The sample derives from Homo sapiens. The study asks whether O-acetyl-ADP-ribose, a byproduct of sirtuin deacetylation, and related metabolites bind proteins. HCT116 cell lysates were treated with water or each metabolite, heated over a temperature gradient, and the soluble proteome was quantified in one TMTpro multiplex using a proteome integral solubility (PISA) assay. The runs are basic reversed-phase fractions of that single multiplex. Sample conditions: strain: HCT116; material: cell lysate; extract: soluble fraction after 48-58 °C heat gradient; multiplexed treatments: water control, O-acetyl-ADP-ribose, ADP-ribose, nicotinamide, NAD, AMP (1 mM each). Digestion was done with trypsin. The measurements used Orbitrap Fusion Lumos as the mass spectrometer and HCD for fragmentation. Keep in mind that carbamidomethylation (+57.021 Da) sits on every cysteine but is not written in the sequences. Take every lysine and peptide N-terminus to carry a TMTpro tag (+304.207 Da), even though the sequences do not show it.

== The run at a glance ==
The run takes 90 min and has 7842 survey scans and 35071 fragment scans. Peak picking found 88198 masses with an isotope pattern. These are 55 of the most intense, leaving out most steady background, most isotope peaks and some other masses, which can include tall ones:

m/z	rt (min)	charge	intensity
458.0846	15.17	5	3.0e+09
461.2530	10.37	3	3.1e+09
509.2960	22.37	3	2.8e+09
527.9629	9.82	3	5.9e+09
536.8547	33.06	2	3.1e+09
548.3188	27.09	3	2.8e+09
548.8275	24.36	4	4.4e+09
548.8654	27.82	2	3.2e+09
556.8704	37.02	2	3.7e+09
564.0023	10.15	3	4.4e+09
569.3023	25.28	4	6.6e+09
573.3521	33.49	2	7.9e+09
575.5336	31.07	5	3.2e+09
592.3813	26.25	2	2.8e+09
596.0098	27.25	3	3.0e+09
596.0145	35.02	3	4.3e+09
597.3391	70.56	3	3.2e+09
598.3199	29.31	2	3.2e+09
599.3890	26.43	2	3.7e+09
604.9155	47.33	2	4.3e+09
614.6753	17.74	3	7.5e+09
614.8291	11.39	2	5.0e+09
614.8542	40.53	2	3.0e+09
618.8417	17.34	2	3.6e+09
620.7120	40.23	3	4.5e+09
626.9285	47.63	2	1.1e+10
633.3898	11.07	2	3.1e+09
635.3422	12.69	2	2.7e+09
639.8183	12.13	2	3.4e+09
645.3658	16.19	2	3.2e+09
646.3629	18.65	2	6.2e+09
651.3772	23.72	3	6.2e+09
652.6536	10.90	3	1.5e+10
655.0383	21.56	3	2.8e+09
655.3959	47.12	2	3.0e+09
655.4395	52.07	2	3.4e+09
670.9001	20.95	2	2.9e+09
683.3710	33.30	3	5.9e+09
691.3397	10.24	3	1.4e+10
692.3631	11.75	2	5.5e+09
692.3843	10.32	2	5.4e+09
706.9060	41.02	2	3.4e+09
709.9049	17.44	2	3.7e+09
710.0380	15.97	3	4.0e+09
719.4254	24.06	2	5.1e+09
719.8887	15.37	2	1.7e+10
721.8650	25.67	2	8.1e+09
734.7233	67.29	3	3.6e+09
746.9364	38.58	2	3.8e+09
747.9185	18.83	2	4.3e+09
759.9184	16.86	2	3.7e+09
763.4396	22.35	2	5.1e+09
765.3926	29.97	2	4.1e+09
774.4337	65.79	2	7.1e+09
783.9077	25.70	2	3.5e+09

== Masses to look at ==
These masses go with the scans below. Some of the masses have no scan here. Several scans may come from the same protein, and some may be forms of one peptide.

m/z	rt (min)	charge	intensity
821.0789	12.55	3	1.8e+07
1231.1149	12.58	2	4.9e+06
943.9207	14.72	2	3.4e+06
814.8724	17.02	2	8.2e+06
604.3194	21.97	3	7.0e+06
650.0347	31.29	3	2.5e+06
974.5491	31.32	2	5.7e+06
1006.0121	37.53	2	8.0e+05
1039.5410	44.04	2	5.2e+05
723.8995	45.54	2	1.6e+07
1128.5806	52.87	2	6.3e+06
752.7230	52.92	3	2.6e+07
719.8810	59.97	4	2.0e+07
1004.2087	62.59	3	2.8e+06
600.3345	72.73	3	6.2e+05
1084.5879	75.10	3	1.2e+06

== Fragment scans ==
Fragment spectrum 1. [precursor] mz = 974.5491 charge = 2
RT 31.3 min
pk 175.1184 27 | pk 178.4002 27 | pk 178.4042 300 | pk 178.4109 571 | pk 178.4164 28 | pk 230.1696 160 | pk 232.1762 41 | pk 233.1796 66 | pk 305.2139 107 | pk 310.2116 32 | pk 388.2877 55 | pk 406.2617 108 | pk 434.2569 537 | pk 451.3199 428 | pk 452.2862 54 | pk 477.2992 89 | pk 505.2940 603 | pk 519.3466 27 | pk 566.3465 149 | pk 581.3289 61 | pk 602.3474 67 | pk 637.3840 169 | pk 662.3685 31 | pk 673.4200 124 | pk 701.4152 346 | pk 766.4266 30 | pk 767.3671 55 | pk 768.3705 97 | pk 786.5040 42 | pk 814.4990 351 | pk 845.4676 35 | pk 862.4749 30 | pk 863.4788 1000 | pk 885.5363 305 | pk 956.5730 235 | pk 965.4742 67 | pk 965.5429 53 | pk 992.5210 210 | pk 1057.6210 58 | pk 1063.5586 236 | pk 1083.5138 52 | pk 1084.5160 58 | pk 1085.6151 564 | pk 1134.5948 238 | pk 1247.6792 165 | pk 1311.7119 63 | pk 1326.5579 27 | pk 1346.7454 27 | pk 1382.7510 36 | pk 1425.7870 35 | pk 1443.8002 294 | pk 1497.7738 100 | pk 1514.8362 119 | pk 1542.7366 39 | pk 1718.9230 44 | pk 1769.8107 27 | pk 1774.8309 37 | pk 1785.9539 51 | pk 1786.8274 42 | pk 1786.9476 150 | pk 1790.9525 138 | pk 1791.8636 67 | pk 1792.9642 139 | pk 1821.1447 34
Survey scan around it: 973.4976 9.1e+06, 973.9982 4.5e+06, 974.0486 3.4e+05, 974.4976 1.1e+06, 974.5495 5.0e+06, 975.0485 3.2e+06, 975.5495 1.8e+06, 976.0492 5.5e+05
Plausible peptides:
1) EAPVLAAEPEADK	99%
Protein: Thioredoxin domain-containing protein 5 (TXNDC5, Q8NBS9)
Fragment ions:
305.21: whole tag
310.21: int(PVL)
406.26: a1
434.26: b1
451.32: y1
452.29: int(PVLAA)
477.30: a2
505.29: b2
566.35: y2
581.33: int(PVLAAE)
602.35: b3
637.38: y3
673.42: a4
701.42: b4
766.43: y4
786.50: a5
814.50: b5
845.47: y5-18
863.48: y5
885.54: b6
956.57: b7
965.54: precursor-18^2
992.52: y6
1057.62: a8
1063.56: y7
1085.62: b8
1134.59: y8
1247.68: y9
1311.71: b10
1346.75: y10
1382.75: b11
1425.79: y11-18
1443.80: y11
1497.77: b12
1514.84: y12

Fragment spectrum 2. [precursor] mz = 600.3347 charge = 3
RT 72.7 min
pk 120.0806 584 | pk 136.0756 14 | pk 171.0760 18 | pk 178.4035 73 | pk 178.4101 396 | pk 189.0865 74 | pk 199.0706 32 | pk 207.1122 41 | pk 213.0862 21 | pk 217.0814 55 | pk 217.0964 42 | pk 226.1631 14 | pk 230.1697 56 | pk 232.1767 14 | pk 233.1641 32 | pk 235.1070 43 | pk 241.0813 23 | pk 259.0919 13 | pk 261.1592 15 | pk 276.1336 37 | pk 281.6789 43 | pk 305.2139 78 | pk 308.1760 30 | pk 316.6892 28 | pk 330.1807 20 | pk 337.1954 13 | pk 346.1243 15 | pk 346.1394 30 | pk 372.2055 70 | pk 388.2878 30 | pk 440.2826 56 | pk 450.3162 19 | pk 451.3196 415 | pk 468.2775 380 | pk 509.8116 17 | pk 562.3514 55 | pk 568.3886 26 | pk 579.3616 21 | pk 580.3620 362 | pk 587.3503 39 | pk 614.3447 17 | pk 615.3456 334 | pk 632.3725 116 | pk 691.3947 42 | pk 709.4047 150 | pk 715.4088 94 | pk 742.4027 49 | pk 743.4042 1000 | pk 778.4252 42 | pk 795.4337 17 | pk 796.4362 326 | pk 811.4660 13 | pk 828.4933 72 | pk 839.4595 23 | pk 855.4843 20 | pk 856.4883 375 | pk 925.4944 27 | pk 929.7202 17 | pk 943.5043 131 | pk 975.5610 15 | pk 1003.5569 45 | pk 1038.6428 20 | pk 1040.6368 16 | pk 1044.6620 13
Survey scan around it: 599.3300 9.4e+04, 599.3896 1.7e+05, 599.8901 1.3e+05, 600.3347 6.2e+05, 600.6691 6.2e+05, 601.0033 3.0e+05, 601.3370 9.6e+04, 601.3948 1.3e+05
Plausible peptides:
1) YFQIFSEEK	99%
Protein: Bifunctional heparan sulfate N-deacetylase/N-sulfotransferase 1 (NDST1, P52848)
Fragment ions:
120.08: immonium F
136.08: immonium Y
189.09: int(SE-28)
199.07: int(SE-18)
207.11: int(FS-28)
217.08: int(SE)
217.10: int(FS-18)
226.16: y1^2
233.16: int(IF-28)
235.11: int(FS)
241.08: int(EE-18)
259.09: int(EE)
261.16: int(IF)
276.13: int(FQ)
281.68: y2-18^2
305.21: whole tag
346.12: int(SEE)
440.28: a1
451.32: y1
468.28: b1
562.35: y2-18
580.36: y2
587.35: a2
615.35: b2
691.39: y3-18
709.40: y3
715.41: a3
743.40: b3
778.43: y4-18
796.44: y4
828.49: a4
839.46: b4-17
856.49: b4
925.49: y5-18
943.50: y5
975.56: a5
1003.56: b5

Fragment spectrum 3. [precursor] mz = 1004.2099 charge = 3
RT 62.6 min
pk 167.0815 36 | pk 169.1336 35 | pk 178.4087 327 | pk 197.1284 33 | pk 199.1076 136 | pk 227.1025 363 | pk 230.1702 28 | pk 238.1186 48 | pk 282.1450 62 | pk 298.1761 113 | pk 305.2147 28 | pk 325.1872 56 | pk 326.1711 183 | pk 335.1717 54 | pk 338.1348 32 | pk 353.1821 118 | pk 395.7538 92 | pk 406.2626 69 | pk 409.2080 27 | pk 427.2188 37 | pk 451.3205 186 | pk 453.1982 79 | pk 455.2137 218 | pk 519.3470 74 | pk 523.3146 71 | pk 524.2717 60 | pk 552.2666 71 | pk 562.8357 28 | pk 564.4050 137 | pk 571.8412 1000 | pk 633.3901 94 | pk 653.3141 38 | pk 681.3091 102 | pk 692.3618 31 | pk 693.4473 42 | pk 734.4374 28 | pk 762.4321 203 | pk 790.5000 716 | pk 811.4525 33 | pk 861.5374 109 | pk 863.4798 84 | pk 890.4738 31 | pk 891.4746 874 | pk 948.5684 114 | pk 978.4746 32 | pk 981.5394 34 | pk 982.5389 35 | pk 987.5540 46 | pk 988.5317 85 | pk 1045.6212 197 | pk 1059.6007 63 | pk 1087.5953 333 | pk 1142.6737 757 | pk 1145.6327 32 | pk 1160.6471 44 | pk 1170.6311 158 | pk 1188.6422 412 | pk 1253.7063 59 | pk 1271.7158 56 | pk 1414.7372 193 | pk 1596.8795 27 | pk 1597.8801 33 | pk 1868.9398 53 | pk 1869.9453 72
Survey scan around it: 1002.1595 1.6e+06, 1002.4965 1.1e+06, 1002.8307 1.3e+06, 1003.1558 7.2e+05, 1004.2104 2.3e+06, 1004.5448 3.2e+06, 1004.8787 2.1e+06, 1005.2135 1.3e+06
Plausible peptides:
1) TLNEEPVTPEPEVEPPSAPELK	99%
Protein: Thioredoxin domain-containing protein 5 (TXNDC5, Q8NBS9)
Fragment ions:
169.13: int(PV-28)
197.13: int(PV)
199.11: int(TP)
227.10: int(EP)
282.15: int(PPS)
298.18: int(PVT)
305.21: whole tag
326.17: int(EPV)
353.18: int(PPSA)
395.75: y4^2
406.26: b1
427.22: int(EPVT)
451.32: y1
453.20: int(PEPE)
455.21: int(EEPV)
519.35: b2
523.31: y7^2
524.27: int(PVTPE)
552.27: int(PEPEV)
562.84: y8-18^2
564.41: y2
571.84: y8^2
633.39: b3
681.31: int(PEPEVE)
693.45: y3
734.44: a4
762.43: b4
790.50: y4
861.54: y5
863.48: a5
891.47: b5
948.57: y6
988.53: b6
1045.62: y7
1059.60: a7
1087.60: b7
1142.67: y8
1160.65: a8
1170.63: b8-18
1188.64: b8
1253.71: y9-18
1271.72: y9
1414.74: b10
1596.88: y12
1597.88: y12 iso1
1868.94: b14
1869.95: b14 iso1

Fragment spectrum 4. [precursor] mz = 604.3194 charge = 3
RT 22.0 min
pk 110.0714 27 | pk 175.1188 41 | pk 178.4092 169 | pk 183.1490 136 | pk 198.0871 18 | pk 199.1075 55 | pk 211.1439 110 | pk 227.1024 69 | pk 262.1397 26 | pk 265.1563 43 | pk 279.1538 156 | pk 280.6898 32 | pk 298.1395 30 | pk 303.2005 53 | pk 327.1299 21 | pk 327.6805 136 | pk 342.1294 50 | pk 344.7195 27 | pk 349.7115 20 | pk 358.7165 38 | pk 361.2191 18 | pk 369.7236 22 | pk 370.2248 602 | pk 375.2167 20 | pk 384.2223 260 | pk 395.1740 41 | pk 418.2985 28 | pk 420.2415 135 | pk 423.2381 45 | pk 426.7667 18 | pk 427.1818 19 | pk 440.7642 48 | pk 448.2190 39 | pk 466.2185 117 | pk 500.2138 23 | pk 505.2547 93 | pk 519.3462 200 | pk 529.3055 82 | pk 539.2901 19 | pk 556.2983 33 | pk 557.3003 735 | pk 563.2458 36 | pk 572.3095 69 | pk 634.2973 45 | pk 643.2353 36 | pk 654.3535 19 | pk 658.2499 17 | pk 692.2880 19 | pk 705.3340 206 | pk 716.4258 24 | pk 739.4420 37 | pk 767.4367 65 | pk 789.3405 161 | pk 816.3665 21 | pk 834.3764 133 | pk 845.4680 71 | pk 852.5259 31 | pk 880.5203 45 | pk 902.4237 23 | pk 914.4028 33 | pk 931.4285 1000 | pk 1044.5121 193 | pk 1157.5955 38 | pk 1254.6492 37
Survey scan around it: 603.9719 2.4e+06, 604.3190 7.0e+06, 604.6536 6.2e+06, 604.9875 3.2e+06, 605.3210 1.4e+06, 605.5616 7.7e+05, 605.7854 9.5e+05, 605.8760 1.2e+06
Plausible peptides:
1) DHPLLPEAEACVR	99%
Protein: F-box DNA helicase 1 (FBH1, Q8NFZ0)
Fragment ions:
110.07: immonium H
175.12: y1
183.15: int(PL-28)
199.11: int(PE-28)
211.14: int(PL)
227.10: int(PE)
279.15: b2^2
298.14: int(PEA)
327.68: b3^2
375.22: b4-18^2
384.22: b4^2
420.24: b1
427.18: int(PEAE)
440.76: b5^2
466.22: y8^2
505.25: y4
529.31: a2
539.29: b2-18
557.30: b2
634.30: y5
654.35: b3
658.25: int(PEAEAC)
705.33: y6
739.44: a4
767.44: b4
816.37: y7-18
834.38: y7
852.53: a5
880.52: b5
914.40: y8-17
931.43: y8
1044.51: y9
1157.60: y10
1254.65: y11

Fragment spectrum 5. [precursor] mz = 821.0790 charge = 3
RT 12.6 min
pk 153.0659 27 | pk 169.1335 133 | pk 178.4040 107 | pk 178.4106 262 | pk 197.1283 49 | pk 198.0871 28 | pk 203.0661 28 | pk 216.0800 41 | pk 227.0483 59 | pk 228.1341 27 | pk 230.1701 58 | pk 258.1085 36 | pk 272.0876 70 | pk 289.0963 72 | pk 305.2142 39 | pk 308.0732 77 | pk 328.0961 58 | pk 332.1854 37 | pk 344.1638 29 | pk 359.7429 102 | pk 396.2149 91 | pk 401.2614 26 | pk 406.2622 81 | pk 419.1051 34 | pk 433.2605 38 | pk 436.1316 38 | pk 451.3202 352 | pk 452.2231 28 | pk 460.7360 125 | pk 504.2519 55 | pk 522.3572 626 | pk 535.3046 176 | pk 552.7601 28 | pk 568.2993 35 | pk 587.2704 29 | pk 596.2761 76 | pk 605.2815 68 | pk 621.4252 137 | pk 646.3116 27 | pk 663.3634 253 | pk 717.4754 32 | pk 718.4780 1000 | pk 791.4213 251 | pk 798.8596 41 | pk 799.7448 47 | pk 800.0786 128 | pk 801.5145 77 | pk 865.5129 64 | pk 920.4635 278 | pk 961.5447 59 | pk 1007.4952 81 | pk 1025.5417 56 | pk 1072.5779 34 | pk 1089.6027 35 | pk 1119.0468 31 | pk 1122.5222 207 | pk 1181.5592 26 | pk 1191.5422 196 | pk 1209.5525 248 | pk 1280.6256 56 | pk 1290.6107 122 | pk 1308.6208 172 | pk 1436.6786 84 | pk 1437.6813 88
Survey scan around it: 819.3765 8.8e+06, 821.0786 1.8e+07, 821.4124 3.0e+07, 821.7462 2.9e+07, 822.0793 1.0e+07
Plausible peptides:
1) TEQQESDSVQCM[+15.9949]PVAK	99%
Protein: Nucleus accumbens-associated protein 1 (NACC1, Q96RE7)
Fragment ions:
169.13: int(PV-28)
197.13: int(PV)
203.07: int(SD)
228.13: int(VQ)
258.11: int(EQ)
289.10: int(QC)
305.21: whole tag
308.07: int(CM[+15.9949])
344.16: int(M[+15.9949]PV)
359.74: y4^2
401.26: y5-64^2
406.26: b1
433.26: y5^2
436.13: int(QCM[+15.9949])
451.32: y1
522.36: y2
535.30: b2
621.43: y3
663.36: b3
718.48: y4
791.42: b4
799.74: precursor-64^3
800.08: precursor-64^3 iso1
801.51: y5-64
865.51: y5
920.46: b5
961.54: y6-64
1007.50: b6
1025.54: y6
1089.60: y7-64
1122.52: b7
1181.56: a8
1191.54: b8-18
1209.55: b8
1280.63: a9
1290.61: b9-18
1308.62: b9
1436.68: b10
1437.68: b10 iso1

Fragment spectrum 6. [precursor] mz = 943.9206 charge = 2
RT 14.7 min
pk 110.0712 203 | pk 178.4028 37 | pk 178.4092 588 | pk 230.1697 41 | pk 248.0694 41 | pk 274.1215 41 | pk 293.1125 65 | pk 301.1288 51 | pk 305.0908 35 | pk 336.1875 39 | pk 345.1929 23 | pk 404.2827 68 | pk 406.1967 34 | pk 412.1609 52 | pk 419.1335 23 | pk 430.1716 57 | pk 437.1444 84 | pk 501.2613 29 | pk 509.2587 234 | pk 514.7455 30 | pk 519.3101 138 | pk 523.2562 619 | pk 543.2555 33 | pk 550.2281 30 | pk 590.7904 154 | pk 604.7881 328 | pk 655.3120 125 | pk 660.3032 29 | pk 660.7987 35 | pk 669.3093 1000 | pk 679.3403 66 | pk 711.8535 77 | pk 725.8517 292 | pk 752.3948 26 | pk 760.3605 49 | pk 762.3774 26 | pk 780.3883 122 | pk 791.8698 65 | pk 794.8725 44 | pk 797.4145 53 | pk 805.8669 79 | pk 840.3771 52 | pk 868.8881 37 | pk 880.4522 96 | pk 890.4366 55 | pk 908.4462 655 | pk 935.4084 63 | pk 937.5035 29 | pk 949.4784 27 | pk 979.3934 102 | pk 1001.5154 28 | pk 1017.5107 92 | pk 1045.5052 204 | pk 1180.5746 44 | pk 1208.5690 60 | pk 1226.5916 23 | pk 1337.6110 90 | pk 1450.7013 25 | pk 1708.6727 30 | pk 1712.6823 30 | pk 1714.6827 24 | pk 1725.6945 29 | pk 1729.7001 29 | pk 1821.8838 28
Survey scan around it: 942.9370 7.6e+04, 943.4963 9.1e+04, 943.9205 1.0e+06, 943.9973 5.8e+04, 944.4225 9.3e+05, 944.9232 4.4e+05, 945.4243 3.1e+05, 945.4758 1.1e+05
Plausible peptides:
1) VDCTQHYELCSGN	99%
Protein: Thioredoxin domain-containing protein 5 (TXNDC5, Q8NBS9)
Fragment ions:
110.07: immonium H
248.07: int(CS)
274.12: int(LC)
293.11: int(YE)
301.13: int(HY)
305.09: int(CSG)
404.28: b1
406.20: int(YEL)
412.16: int(HYE-18)
419.13: y4-18
430.17: int(HYE)
437.14: y4
514.75: b6-17^2
519.31: b2
523.26: b6^2
543.26: int(HYEL)
550.23: y5
604.79: b7^2
660.30: b8-18^2
660.80: b8-17^2
669.31: b8^2
679.34: b3
725.85: b9^2
752.39: a4
762.38: b4-18
780.39: b4
805.87: b10^2
840.38: b11-18^2
868.89: b12-18^2
880.45: a5
890.44: b5-18
908.45: b5
935.41: precursor-17^2
979.39: y8
1017.51: a6
1045.51: b6
1180.57: a7
1208.57: b7
1337.61: b8
1450.70: b9

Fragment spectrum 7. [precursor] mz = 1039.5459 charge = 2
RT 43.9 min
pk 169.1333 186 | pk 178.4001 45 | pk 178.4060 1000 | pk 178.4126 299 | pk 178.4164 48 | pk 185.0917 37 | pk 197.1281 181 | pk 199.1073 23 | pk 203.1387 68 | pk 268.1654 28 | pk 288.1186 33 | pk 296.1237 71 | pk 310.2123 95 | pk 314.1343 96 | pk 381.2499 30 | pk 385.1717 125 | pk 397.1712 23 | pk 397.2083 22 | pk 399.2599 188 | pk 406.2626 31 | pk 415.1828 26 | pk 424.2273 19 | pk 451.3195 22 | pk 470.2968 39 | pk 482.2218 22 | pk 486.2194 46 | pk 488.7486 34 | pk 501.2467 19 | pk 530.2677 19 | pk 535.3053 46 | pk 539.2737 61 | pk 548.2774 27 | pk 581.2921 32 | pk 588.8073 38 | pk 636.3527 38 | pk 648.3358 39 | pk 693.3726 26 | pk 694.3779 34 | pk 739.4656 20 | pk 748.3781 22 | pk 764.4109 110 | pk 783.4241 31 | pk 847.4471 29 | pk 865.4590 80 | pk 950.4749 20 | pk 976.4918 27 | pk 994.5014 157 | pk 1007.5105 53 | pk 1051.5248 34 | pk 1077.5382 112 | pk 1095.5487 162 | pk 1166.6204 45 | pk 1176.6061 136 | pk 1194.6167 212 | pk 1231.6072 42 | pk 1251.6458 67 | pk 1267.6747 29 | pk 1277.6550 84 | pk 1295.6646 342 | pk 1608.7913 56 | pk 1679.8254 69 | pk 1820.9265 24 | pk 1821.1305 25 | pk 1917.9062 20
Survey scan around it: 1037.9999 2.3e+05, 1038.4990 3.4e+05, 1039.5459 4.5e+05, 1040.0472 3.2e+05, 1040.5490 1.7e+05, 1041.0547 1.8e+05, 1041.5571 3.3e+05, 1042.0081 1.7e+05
Plausible peptides:
1) TETGATETVTPSEAPVLA	99%
Protein: Thioredoxin domain-containing protein 5 (TXNDC5, Q8NBS9)
Fragment ions:
203.14: y2
268.17: int(APV)
288.12: int(ETG)
296.12: int(PSE-18)
310.21: int(PVL)
314.13: int(PSE)
381.25: y4-18
385.17: int(PSEA)
397.21: int(EAPV)
399.26: y4
406.26: b1
415.18: int(TPSE)
470.30: y5
482.22: int(PSEAP)
535.31: b2
581.29: int(PSEAPV)
636.35: b3
693.37: b4
764.41: b5
783.42: y8
847.45: b6-18
865.46: b6
976.49: b7-18
994.50: b7
1077.54: b8-18
1095.55: b8
1166.62: a9
1176.61: b9-18
1194.62: b9
1267.67: a10
1277.66: b10-18
1295.66: b10
1608.79: b13
1679.83: b14

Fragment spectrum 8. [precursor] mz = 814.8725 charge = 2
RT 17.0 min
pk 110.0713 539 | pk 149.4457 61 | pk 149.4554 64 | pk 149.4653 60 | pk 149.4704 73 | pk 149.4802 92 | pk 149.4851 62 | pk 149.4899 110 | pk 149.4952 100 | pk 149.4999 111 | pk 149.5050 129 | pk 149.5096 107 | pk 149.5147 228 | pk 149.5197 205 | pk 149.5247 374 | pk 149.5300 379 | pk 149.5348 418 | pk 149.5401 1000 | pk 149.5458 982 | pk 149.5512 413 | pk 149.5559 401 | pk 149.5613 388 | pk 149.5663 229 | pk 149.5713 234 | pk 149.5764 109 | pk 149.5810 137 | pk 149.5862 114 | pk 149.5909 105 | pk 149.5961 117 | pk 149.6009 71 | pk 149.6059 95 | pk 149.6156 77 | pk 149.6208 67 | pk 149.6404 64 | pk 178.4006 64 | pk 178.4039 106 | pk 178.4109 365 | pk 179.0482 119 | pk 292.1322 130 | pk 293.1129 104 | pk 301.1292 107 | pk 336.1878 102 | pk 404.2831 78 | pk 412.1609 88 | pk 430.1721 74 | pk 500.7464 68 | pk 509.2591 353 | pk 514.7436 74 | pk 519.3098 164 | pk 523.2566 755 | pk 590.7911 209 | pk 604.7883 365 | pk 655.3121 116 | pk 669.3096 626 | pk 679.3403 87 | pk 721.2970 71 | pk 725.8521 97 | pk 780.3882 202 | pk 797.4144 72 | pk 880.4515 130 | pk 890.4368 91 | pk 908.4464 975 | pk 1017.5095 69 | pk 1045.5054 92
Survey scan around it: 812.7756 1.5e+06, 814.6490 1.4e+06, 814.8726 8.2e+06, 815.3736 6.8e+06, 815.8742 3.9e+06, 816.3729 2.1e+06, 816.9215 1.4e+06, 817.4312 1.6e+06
Compared with scan 6, this peptide measures about 258.10 Da lighter. Recurring here: that scan's b3, b4, b5, b6, b6^2, b7^2, b8^2 and b9^2. Shifted by that mass: scan 6's y4 to 179.05 (y1 here), y5 to 292.13 (y2 here), y8 to 721.30 (y5 here).
Plausible peptides:
1) VDCTQHYELC	99%
Protein: Thioredoxin domain-containing protein 5 (TXNDC5, Q8NBS9)
Fragment ions:
110.07: immonium H
179.05: y1
292.13: y2
404.28: b1
412.16: int(HYE-18)
430.17: int(HYE)
514.74: b6-17^2
519.31: b2
523.26: b6^2
604.79: b7^2
669.31: b8^2
679.34: b3
721.30: y5
725.85: b9^2
780.39: b4
880.45: a5
890.44: b5-18
908.45: b5
1017.51: a6
1045.51: b6

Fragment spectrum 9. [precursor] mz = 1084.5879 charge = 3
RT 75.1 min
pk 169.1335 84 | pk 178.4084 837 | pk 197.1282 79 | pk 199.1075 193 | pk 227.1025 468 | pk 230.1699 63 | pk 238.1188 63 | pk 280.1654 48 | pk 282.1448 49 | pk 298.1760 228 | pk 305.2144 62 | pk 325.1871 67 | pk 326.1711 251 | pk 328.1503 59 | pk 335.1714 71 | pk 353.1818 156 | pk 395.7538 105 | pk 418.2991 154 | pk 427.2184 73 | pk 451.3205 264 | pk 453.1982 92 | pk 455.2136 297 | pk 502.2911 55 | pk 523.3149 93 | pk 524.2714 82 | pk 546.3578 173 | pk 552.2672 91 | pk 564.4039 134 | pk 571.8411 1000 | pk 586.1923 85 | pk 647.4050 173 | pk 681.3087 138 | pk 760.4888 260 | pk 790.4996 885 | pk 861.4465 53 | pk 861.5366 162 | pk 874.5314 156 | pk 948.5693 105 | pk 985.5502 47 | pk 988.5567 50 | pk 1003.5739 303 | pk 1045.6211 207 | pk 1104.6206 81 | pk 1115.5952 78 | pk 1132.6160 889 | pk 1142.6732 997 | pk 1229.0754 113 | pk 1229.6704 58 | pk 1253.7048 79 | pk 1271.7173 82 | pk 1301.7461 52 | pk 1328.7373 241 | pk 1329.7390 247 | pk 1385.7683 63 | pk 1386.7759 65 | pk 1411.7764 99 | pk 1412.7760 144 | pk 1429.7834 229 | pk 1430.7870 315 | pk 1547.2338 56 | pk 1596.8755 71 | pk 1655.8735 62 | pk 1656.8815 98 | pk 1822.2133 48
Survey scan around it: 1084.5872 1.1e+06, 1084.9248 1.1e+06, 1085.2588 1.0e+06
Against scan 3, this peptide measures about 241.13 Da heavier. Recurring here: that scan's y5, y6, y7, y7^2, y8, y8^2, y9 and y12. Shifted by that mass: scan 3's b1 to 647.41 (b3 here), b2 to 760.49 (b4 here), b3 to 874.53 (b5 here), b4 to 1003.57 (b6 here), b5 to 1132.62 (b7 here).
Plausible peptides:
1) LQTLNEEPVTPEPEVEPPSAPELK	99%
Protein: Thioredoxin domain-containing protein 5 (TXNDC5, Q8NBS9)
Fragment ions:
169.13: int(PV-28)
197.13: int(PV)
199.11: int(TP)
227.10: int(EP)
280.17: int(PVT-18)
282.14: int(PPS)
298.18: int(PVT)
305.21: whole tag
326.17: int(EPV)
328.15: int(TPE)
353.18: int(PPSA)
395.75: y4^2
418.30: b1
427.22: int(EPVT)
451.32: y1
453.20: int(PEPE)
455.21: int(EEPV)
523.31: y7^2
524.27: int(PVTPE)
546.36: b2
552.27: int(PEPEV)
564.40: y2
571.84: y8^2
647.41: b3
681.31: int(PEPEVE)
760.49: b4
790.50: y4
861.54: y5
874.53: b5
948.57: y6
1003.57: b6
1045.62: y7
1104.62: a7
1115.60: b7-17
1132.62: b7
1142.67: y8
1229.67: b8
1253.70: y9-18
1271.72: y9
1328.74: b9
1329.74: b9 iso1
1411.78: b10-18
1412.78: b10-18 iso1
1429.78: b10
1430.79: b10 iso1
1596.88: y12
1655.87: b12
1656.88: b12 iso1

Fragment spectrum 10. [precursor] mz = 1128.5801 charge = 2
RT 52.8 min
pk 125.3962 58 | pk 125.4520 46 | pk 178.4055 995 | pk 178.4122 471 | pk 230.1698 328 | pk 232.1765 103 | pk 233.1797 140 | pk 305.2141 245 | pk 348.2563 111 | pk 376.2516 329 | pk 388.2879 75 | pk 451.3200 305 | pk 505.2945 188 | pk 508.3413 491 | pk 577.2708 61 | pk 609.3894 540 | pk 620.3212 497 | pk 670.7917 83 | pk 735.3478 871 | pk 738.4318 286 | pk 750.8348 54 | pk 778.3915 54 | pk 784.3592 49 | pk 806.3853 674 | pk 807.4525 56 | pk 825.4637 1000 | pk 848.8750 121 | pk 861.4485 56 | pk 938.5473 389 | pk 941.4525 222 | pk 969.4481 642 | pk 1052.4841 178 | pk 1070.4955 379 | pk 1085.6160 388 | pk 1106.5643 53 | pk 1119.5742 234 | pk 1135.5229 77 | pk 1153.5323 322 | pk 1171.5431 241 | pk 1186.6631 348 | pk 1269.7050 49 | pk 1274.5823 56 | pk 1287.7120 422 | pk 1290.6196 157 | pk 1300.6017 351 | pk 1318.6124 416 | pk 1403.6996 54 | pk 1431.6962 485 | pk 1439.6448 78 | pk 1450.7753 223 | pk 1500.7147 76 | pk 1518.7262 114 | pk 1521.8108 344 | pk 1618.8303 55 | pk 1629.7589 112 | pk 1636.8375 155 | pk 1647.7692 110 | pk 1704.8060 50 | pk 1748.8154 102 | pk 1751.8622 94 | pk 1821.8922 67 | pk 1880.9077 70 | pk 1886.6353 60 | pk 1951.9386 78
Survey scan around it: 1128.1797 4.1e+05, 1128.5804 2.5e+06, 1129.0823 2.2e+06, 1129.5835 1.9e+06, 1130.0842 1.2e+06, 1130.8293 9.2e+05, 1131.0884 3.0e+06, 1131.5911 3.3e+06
Plausible peptides:
1) AEDDAYTTFISETGK	99%
Protein: Nucleus accumbens-associated protein 1 (NACC1, Q96RE7)
Fragment ions:
305.21: whole tag
348.26: a1
376.25: b1
451.32: y1
505.29: b2
508.34: y2
609.39: y3
620.32: b3
735.35: b4
738.43: y4
778.39: a5
806.39: b5
807.45: y5-18
825.46: y5
938.55: y6
941.45: a6
969.45: b6
1052.48: b7-18
1070.50: b7
1085.62: y7
1119.57: precursor-18^2
1153.53: b8-18
1171.54: b8
1186.66: y8
1269.71: y9-18
1287.71: y9
1290.62: a9
1300.60: b9-18
1318.61: b9
1403.70: a10
1431.70: b10
1450.78: y10
1500.71: b11-18
1518.73: b11
1521.81: y11
1618.83: y12-18
1629.76: b12-18
1636.84: y12
1647.77: b12
1748.82: b13
1751.86: y13
1880.91: y14

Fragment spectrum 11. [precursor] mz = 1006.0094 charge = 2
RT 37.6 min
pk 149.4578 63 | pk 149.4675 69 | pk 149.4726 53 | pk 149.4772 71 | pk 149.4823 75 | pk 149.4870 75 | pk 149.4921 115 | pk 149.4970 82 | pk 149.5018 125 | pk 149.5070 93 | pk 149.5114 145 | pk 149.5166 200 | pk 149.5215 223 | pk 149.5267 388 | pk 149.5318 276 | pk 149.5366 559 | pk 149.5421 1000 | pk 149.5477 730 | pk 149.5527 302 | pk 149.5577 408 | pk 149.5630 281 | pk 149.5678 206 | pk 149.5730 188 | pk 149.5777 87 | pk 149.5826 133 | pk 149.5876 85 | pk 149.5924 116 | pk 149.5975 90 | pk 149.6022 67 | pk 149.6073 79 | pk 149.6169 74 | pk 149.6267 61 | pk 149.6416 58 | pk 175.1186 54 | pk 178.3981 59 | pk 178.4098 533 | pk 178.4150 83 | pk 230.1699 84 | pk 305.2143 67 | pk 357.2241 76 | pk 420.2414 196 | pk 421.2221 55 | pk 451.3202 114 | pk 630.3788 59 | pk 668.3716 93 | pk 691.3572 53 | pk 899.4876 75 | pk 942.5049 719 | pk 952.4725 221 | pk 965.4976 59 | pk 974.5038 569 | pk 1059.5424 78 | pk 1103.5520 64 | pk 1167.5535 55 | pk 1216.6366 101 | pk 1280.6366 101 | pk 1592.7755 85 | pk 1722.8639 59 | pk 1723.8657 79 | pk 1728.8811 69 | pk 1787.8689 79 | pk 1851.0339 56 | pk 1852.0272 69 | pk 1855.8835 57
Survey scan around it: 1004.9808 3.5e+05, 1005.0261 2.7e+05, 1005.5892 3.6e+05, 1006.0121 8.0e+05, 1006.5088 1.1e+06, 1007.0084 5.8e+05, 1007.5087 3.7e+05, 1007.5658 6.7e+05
Plausible peptides:
1) DPLWQDPCEDK	30%
Protein: Bifunctional heparan sulfate N-deacetylase/N-sulfotransferase 1 (NDST1, P52848), if the peptide is right
Fragment ions:
305.21: whole tag
420.24: b1
451.32: y1
630.38: b3
952.47: y5
1059.54: b6

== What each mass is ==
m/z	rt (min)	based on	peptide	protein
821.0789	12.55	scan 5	TEQQESDSVQCM[+15.9949]PVAK	NACC1
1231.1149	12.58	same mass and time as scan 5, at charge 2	TEQQESDSVQCM[+15.9949]PVAK	NACC1
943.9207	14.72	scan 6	VDCTQHYELCSGN	TXNDC5
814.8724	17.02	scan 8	VDCTQHYELC	TXNDC5
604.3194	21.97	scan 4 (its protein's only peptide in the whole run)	DHPLLPEAEACVR	FBH1 (rests on one peptide)
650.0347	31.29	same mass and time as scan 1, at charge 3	EAPVLAAEPEADK	TXNDC5
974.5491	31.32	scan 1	EAPVLAAEPEADK	TXNDC5
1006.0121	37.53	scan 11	DPLWQDPCEDK (only a guess)	NDST1, if the peptide is right
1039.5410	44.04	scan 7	TETGATETVTPSEAPVLA	TXNDC5
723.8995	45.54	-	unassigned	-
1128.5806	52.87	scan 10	AEDDAYTTFISETGK	NACC1
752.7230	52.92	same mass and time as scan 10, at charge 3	AEDDAYTTFISETGK	NACC1
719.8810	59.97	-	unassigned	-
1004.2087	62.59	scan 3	TLNEEPVTPEPEVEPPSAPELK	TXNDC5
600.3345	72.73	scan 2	YFQIFSEEK	NDST1
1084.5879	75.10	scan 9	LQTLNEEPVTPEPEVEPPSAPELK	TXNDC5

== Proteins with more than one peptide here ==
- Scans 1, 3, 6, 7, 8 and 9: 6 peptides of Thioredoxin domain-containing protein 5 (TXNDC5, Q8NBS9). These scans cover residues 165-188, 245-257 and 297-321 of its 432 residues.
- Scans 5 and 10: 2 peptides of Nucleus accumbens-associated protein 1 (NACC1, Q96RE7). These scans cover residues 168-183 and 484-498 of its 527 residues.